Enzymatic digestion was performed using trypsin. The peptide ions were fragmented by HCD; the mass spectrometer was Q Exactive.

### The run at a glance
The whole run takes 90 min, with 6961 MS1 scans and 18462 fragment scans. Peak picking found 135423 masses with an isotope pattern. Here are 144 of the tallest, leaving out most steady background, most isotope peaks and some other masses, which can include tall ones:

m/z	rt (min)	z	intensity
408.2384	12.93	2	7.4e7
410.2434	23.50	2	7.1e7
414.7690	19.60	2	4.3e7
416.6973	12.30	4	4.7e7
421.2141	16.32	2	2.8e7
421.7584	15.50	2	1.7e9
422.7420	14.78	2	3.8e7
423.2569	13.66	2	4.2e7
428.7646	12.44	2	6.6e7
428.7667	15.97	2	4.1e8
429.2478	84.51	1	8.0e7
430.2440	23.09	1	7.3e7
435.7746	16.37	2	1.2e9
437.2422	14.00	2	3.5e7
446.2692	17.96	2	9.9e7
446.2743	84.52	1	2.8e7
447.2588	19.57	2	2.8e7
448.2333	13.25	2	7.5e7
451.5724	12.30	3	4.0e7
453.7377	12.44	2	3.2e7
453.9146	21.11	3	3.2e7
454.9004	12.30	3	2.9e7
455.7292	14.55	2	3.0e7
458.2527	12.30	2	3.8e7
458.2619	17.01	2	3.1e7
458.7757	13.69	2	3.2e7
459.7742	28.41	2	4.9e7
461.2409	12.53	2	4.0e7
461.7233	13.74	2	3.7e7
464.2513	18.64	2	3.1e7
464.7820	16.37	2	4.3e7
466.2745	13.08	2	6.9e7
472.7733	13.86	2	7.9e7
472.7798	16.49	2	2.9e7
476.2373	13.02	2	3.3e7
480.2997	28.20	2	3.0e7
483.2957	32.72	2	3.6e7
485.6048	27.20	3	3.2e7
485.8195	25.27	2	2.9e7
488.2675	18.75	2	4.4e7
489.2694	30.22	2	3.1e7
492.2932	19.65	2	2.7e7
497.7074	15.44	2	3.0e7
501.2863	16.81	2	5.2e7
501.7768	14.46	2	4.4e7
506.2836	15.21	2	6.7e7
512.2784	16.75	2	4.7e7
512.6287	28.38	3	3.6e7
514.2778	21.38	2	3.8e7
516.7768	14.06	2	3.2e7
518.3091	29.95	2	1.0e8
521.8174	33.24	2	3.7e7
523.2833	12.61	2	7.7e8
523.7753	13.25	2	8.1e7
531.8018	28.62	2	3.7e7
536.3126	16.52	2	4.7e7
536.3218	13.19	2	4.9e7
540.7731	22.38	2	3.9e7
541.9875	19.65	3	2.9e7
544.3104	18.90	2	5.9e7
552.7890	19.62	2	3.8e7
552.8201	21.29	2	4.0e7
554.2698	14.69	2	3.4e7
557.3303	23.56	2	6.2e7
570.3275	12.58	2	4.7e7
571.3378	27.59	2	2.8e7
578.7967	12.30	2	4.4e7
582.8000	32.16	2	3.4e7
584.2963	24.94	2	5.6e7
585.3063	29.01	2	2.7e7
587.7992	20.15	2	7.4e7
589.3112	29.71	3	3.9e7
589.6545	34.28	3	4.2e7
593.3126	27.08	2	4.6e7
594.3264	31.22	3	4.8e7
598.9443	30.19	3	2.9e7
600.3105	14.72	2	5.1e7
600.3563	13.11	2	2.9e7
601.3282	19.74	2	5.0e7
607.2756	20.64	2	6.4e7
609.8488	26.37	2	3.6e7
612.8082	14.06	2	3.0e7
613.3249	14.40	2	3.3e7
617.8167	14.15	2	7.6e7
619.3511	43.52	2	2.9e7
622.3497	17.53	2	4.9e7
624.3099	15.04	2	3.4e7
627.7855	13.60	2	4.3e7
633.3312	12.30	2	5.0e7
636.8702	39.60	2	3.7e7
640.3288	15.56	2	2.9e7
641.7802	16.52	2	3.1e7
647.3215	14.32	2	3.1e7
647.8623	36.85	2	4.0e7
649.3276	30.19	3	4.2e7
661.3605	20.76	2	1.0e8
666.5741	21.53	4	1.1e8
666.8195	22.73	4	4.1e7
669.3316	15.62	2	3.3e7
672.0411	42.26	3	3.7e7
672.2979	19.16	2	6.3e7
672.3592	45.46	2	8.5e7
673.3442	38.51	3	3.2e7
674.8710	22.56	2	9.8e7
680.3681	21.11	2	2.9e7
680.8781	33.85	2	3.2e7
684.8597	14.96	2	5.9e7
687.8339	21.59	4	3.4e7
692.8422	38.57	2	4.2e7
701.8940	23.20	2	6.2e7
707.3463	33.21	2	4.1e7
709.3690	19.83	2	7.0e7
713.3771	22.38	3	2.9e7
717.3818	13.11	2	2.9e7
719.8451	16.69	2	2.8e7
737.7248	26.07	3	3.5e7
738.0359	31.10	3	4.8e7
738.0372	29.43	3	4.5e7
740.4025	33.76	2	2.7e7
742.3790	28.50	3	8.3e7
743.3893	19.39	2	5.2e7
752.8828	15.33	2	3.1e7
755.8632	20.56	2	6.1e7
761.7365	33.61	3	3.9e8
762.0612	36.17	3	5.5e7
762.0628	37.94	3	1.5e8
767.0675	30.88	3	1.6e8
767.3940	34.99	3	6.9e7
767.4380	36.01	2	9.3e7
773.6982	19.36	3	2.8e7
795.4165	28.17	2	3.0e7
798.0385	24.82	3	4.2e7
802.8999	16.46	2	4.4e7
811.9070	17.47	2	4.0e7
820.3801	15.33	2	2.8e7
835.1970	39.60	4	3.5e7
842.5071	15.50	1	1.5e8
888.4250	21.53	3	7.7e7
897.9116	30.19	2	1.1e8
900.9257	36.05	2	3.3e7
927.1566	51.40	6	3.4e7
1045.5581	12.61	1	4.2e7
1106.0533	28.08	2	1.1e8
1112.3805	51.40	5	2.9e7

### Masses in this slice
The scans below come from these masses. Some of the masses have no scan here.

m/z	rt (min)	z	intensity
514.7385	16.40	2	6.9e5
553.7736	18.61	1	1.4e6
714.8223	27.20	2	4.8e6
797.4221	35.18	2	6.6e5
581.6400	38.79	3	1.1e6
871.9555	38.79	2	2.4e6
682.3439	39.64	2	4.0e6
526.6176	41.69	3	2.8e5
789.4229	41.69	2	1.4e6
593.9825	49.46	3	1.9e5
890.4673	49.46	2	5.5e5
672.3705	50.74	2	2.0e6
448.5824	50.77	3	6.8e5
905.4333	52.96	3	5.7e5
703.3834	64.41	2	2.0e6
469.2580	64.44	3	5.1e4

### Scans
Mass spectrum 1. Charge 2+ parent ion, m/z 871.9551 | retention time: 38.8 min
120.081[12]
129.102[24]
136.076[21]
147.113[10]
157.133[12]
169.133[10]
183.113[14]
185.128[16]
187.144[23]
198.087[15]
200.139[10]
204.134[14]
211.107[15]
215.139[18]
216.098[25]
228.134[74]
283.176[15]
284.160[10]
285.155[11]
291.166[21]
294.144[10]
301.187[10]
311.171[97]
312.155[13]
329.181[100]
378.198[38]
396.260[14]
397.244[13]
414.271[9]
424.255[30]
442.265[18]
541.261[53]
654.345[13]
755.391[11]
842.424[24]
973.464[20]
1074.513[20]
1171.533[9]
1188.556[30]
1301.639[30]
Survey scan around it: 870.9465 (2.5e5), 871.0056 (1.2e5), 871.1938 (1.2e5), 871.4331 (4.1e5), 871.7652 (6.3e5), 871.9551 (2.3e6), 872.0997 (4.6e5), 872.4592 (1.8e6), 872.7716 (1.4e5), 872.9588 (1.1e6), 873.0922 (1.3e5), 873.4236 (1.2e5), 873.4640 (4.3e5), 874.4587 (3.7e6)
Peptide call: LNTILNTMSTIYSSGK
Match confidence: 0.99
Other contenders: n/a
Interpreted peaks:
129.102  y1-H2O+
136.076  Y immonium
147.113  y1+
187.144  int(TI-CO)
198.087  int(NT-H2O)
200.139  a2+
204.134  y2+
211.107  b2-NH3+
215.139  int(TI)
216.098  int(NT)
228.134  b2+
291.166  y3+
301.187  a3+
311.171  b3-H2O+
312.155  b3-NH3+
329.181  b3+
378.198  y4+
414.271  a4+
424.255  b4-H2O+
442.265  b4+
541.261  y5+
654.345  y6+
755.391  y7+
842.424  y8+
973.464  y9+
1074.513  y10+
1171.533  y11-NH3+
1188.556  y11+
1301.639  y12+

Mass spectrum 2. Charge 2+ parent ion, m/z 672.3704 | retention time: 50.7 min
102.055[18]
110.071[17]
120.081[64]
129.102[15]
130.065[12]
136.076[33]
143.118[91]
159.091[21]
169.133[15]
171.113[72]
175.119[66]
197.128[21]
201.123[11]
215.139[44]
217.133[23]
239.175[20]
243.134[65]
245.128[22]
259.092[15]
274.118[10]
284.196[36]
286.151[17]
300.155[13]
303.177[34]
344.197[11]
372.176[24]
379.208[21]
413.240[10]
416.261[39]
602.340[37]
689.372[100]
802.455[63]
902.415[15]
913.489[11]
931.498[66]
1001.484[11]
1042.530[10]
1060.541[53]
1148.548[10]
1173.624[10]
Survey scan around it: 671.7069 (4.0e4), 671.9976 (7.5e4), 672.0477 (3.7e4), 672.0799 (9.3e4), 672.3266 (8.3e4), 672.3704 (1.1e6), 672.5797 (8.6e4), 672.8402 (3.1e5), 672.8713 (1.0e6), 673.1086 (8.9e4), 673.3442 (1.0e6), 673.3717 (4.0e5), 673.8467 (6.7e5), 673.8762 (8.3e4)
Peptide call: GLLEELSWLQR
Match confidence: 0.99
Other contenders: n/a
Interpreted peaks:
102.055  E immonium
143.118  a2+
159.091  W immonium
171.113  b2+
175.119  y1+
201.123  int(LS)
215.139  int(LE-CO)
243.134  int(LE)
259.092  int(EE)
274.118  int(SW)
284.196  b3+
286.151  y2-NH3+
303.177  y2+
372.176  int(LEE)
413.240  b4+
416.261  y3+
602.340  y4+
689.372  y5+
802.455  y6+
913.489  y7-H2O+
931.498  y7+
1042.530  y8-H2O+
1060.541  y8+
1173.624  y9+

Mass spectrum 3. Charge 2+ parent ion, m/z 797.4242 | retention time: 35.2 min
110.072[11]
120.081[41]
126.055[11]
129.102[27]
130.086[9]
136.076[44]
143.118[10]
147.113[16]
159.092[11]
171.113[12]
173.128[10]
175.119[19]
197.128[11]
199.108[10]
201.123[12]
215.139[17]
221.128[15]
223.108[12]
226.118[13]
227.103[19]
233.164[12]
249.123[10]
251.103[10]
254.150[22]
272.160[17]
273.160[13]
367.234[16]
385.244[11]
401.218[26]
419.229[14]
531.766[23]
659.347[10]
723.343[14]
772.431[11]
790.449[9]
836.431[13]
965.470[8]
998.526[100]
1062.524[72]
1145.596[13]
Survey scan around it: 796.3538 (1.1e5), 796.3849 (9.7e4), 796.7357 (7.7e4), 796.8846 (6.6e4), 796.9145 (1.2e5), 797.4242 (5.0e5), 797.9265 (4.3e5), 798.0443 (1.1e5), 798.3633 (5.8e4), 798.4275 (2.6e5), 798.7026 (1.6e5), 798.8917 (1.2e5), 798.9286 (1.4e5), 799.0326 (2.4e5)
Peptide call: LGITFPEITAM[Oxidation]QTR
Match confidence: 0.90
Other contenders: LGTIFPEITAM[Oxidation]QTR (0.05)
These differ by one swap of neighbours.
Interpreted peaks, taking the likeliest candidate:
120.081  F immonium
143.118  a2+
171.113  b2+
175.119  y1+
254.150  int(GIT-H2O)
272.160  int(GIT)
367.234  b4-H2O+
385.244  b4+
419.229  int(GITF)
531.766  y9++
659.347  y6-CH4SO+
723.343  y6+
772.431  y7-CH4SO+
836.431  y7+
965.470  y8+
998.526  y9-CH4SO+
1062.524  y9+
1145.596  y10-CH4SO+

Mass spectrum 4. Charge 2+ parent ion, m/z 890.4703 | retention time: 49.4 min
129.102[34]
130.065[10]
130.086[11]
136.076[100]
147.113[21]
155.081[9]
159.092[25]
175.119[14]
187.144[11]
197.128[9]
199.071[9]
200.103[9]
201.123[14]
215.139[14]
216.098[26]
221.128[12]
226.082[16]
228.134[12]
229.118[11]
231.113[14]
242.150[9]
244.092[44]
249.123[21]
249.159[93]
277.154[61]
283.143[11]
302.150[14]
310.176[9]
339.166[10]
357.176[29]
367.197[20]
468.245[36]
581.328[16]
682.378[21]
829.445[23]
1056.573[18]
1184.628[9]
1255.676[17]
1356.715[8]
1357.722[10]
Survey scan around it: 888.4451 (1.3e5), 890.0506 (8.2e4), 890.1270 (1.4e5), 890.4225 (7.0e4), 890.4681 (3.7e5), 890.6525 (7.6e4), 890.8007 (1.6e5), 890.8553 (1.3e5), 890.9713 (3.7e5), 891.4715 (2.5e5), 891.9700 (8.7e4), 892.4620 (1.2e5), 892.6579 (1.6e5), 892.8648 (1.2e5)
Peptide call: LYFTAQNLFTITGYK
Match confidence: 0.99
Other contenders: n/a
Interpreted peaks:
129.102  y1-H2O+
130.086  y1-NH3+
136.076  Y immonium
147.113  y1+
187.144  int(TI-CO)
197.128  int(TI-H2O)
200.103  int(AQ)
215.139  int(TI)
221.128  int(FT-CO)
228.134  int(NL)
231.113  int(FT-H2O)
249.123  int(FT)
249.159  a2+
277.154  b2+
310.176  y2+
367.197  y3+
468.245  y4+
581.328  y5+
682.378  y6+
829.445  y7+
1056.573  y9+
1184.628  y10+
1255.676  y11+
1356.715  y12+
1357.722  y12+ iso1

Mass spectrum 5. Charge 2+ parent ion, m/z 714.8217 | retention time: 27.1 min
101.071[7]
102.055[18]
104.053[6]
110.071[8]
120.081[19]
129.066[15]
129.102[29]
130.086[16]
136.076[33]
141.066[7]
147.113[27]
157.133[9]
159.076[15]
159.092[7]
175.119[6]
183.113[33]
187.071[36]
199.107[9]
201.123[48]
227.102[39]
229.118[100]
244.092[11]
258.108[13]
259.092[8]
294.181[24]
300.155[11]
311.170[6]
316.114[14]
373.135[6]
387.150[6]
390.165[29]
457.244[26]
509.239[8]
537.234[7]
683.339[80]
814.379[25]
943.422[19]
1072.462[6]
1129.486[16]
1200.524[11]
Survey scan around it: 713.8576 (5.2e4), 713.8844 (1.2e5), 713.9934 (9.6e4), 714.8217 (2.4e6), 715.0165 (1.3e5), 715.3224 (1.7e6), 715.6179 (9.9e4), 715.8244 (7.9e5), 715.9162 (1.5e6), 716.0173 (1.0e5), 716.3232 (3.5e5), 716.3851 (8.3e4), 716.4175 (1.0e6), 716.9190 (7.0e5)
Peptide call: LDAGEEMPEYFK
Match confidence: 0.99
Other contenders: n/a
Interpreted peaks:
101.071  int(AG-CO)
102.055  E immonium
104.053  M immonium
120.081  F immonium
129.066  int(AG)
129.102  y1-H2O+
130.086  y1-NH3+
136.076  Y immonium
147.113  y1+
159.076  int(DA-CO)
187.071  int(DA)
199.107  int(PE-CO)
201.123  a2+
227.102  int(PE)
229.118  b2+
244.092  int(DAG)
258.108  int(AGE)
259.092  int(EE)
294.181  y2+
300.155  b3+
316.114  int(GEE)
373.135  int(DAGE)
387.150  int(AGEE)
390.165  int(PEY)
457.244  y3+
537.234  int(PEYF)
683.339  y5+
814.379  y6+
943.422  y7+
1072.462  y8+
1129.486  y9+
1200.524  y10+

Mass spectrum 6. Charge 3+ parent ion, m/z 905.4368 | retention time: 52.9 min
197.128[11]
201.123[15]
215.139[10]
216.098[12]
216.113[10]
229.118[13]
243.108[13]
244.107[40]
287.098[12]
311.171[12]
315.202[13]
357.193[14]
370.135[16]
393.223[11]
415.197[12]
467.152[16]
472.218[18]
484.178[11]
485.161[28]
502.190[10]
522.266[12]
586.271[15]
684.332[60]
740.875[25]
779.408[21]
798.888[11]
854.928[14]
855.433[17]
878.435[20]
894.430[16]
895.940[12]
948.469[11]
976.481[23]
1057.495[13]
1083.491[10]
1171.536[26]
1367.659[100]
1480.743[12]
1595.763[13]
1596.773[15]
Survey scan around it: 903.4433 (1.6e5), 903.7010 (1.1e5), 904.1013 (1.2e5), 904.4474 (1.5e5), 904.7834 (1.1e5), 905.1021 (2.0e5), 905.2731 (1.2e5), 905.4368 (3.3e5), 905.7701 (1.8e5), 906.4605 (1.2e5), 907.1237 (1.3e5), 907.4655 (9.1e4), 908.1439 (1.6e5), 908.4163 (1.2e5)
Peptide call: SGAGNDFLGWIDLPVDYDKEEFAR
Match confidence: 0.90
Other contenders: n/a
Interpreted peaks:
216.098  b3+
243.108  int(AGN)
287.098  int(GND)
357.193  int(LGW)
370.135  b5-NH3+
393.223  y3+
415.197  int(WID)
472.218  int(GWID)
484.178  b6-H2O+
485.161  b6-NH3+
502.190  b6+
522.266  y4+
779.408  y6+
798.888  y13++
855.433  y14++
894.430  y7+
948.469  y15++
1057.495  y8+
1596.773  y13+

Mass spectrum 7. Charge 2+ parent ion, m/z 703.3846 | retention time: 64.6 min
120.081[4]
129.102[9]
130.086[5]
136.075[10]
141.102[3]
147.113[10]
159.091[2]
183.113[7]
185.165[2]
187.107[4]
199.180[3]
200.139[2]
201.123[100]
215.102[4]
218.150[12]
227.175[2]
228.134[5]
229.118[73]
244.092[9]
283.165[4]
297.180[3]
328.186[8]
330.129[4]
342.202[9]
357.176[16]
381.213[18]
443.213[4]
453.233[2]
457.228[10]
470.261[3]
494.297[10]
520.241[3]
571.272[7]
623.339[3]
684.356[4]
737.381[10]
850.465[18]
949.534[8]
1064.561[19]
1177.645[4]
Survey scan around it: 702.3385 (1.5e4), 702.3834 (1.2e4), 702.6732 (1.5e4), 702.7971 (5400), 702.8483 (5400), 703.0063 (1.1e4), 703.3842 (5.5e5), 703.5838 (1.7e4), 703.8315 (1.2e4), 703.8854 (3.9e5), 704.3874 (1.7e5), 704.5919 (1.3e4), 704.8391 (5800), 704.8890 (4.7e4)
Peptide call: DLIDVLNELYAK
Match confidence: 0.99
Other contenders: n/a
Interpreted peaks:
129.102  y1-H2O+
130.086  y1-NH3+
136.075  Y immonium
147.113  y1+
187.107  int(DV-CO)
199.180  int(LI-CO)
200.139  y2-H2O+
201.123  a2+
215.102  int(DV)
218.150  y2+
227.175  int(LI)
228.134  int(LN)
229.118  b2+
244.092  int(NE)
328.186  int(IDV)
342.202  b3+
357.176  int(LNE)
381.213  y3+
457.228  b4+
470.261  int(LNEL)
494.297  y4+
520.241  int(NELY)
623.339  y5+
737.381  y6+
850.465  y7+
949.534  y8+
1064.561  y9+
1177.645  y10+

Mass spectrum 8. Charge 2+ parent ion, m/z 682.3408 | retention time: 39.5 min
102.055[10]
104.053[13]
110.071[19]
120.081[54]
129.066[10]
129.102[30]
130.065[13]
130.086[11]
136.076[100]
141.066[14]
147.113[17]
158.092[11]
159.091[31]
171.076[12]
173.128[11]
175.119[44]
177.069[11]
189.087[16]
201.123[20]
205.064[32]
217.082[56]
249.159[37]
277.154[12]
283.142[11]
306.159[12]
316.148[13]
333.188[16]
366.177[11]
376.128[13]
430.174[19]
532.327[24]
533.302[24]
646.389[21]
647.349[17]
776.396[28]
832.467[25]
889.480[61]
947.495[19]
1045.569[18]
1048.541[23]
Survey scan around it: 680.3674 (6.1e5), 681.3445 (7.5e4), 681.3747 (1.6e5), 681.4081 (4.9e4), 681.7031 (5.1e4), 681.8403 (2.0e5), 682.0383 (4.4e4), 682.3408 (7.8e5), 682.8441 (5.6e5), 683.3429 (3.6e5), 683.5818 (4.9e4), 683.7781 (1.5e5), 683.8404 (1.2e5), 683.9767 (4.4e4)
Peptide call: none found

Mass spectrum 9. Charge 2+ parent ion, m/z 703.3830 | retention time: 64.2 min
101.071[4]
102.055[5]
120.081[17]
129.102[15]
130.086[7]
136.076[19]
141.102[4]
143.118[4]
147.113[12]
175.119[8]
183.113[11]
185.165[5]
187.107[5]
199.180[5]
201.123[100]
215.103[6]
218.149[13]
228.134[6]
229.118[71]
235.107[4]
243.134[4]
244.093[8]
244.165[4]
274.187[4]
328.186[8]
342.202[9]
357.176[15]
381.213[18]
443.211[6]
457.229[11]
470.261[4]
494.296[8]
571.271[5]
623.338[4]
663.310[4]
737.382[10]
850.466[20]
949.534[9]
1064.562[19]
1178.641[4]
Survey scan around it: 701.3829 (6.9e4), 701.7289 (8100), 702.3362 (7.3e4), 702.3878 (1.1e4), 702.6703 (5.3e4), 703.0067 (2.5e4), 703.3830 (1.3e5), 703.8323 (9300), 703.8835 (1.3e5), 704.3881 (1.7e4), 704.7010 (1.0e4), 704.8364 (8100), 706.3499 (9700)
Same precursor as scan 7 and at about the same time. Shared peaks include that scan's y2+, y3+, y4+, y5+, y6+, y7+, y8+ and y9+.
Peptide call: DLIDVLNELYAK
Match confidence: 0.99
Other contenders: n/a
Interpreted peaks:
102.055  E immonium
129.102  y1-H2O+
130.086  y1-NH3+
136.076  Y immonium
147.113  y1+
187.107  int(DV-CO)
201.123  a2+
215.103  int(DV)
218.149  y2+
228.134  int(LN)
229.118  b2+
235.107  int(YA)
243.134  int(EL)
244.093  int(NE)
328.186  int(IDV)
342.202  b3+
357.176  int(LNE)
381.213  y3+
457.229  b4+
470.261  int(LNEL)
494.296  y4+
623.338  y5+
737.382  y6+
850.466  y7+
949.534  y8+
1064.562  y9+

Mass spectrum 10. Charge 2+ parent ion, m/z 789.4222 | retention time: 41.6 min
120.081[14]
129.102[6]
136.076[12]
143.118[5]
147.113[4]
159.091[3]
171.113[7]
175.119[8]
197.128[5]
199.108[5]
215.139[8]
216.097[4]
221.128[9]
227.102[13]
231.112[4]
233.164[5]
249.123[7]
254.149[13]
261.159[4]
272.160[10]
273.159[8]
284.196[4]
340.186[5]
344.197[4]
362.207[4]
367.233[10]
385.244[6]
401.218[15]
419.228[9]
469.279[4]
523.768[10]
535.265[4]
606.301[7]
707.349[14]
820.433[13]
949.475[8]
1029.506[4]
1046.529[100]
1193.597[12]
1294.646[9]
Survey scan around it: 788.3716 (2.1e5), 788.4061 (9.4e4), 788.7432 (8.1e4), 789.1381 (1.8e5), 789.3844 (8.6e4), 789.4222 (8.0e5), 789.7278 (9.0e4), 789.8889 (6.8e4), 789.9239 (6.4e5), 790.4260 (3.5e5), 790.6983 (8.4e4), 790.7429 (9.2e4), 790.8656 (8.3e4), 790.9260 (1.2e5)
Against scan 3, the neutral mass is about 16.00 Da lighter. Recurring here: scan 3's b2+, b4+ and y1+. Moved by the same mass, divided by the ion's charge: that scan's y6+ to 707.349, y7+ to 820.433, y8+ to 949.475, y9+ to 1046.529, y9++ to 523.768.
Peptide call: LGITFPEITAMQTR
Match confidence: 0.99
Other contenders: n/a
Interpreted peaks:
120.081  F immonium
143.118  a2+
171.113  b2+
175.119  y1+
197.128  int(IT-H2O)
199.108  int(PE-CO)
215.139  int(IT)
221.128  int(TF-CO)
227.102  int(PE)
231.112  int(TF-H2O)
249.123  int(TF)
254.149  int(GIT-H2O)
272.160  int(GIT)
284.196  b3+
340.186  int(PEI)
344.197  int(ITF-H2O)
362.207  int(ITF)
367.233  b4-H2O+
385.244  b4+
419.228  int(GITF)
523.768  y9++
535.265  y4+
606.301  y5+
707.349  y6+
820.433  y7+
949.475  y8+
1029.506  y9-NH3+
1046.529  y9+
1193.597  y10+
1294.646  y11+

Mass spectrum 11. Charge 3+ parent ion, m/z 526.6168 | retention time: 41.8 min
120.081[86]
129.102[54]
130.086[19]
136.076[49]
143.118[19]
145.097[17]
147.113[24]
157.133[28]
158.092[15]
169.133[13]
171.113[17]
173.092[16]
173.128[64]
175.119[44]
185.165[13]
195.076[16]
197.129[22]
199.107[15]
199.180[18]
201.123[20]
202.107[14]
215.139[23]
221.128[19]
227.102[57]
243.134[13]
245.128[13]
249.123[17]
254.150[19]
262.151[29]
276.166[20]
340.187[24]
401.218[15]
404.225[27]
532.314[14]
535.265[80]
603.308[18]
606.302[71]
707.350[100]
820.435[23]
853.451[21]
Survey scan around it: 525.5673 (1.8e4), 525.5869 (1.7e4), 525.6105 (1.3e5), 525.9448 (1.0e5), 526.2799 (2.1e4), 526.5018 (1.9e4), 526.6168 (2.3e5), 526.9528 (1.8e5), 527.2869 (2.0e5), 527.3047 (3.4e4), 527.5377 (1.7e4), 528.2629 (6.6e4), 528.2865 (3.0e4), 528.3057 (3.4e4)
Same neutral mass as scan 10, in a different charge state and at about the same time. Recurring here: scan 10's b2+, y1+, y4+, y5+, y6+ and y7+.
Peptide call: LGITFPEITAMQTR
Match confidence: 0.99
Other contenders: n/a
Interpreted peaks:
120.081  F immonium
143.118  a2+
145.097  int(TA-CO)
158.092  y1-NH3+
171.113  b2+
173.092  int(TA)
175.119  y1+
197.129  int(IT-H2O)
199.107  int(PE-CO)
215.139  int(IT)
221.128  int(TF-CO)
227.102  int(PE)
243.134  int(EI)
245.128  int(FP)
249.123  int(TF)
276.166  y2+
340.187  int(PEI)
404.225  y3+
532.314  b5+
535.265  y4+
606.302  y5+
707.350  y6+
820.435  y7+

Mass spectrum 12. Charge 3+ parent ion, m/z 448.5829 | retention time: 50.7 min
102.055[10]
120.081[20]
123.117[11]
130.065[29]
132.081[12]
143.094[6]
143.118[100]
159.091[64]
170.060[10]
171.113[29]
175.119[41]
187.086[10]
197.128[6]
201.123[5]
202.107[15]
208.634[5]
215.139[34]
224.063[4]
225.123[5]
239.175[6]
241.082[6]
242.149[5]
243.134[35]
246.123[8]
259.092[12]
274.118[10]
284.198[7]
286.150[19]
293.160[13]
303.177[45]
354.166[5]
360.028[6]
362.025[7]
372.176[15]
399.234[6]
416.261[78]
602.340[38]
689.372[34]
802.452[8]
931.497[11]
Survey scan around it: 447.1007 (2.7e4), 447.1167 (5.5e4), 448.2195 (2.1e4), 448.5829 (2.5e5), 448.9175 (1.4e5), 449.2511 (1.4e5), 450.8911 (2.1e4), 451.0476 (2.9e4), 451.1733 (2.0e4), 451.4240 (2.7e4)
Same neutral mass as scan 2, at another charge and at about the same time. Recurring here: scan 2's b3+, y1+, y2+, y3+, y4+, y5+, y6+ and y7+.
Peptide call: GLLEELSWLQR
Match confidence: 0.99
Other contenders: n/a
Interpreted peaks:
102.055  E immonium
143.118  a2+
159.091  W immonium
171.113  b2+
175.119  y1+
201.123  int(LS)
208.634  y3++
215.139  int(LE-CO)
225.123  int(LE-H2O)
241.082  int(EE-H2O)
242.149  int(LQ)
243.134  int(LE)
246.123  int(SW-CO)
259.092  int(EE)
274.118  int(SW)
284.198  b3+
286.150  y2-NH3+
293.160  y4-NH3++
303.177  y2+
354.166  int(LEE-H2O)
372.176  int(LEE)
399.234  y3-NH3+
416.261  y3+
602.340  y4+
689.372  y5+
802.452  y6+
931.497  y7+

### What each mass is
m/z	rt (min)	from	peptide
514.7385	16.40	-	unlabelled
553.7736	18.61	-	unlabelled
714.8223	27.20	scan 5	LDAGEEMPEYFK
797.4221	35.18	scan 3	LGITFPEITAM[Oxidation]QTR
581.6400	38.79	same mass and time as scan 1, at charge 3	LNTILNTMSTIYSSGK
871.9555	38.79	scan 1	LNTILNTMSTIYSSGK
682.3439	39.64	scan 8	unlabelled
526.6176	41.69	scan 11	LGITFPEITAMQTR
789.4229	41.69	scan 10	LGITFPEITAMQTR
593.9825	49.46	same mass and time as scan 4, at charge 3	LYFTAQNLFTITGYK
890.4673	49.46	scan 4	LYFTAQNLFTITGYK
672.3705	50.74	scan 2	GLLEELSWLQR
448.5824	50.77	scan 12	GLLEELSWLQR
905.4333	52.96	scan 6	SGAGNDFLGWIDLPVDYDKEEFAR
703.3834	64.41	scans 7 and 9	DLIDVLNELYAK
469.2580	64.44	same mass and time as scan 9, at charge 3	DLIDVLNELYAK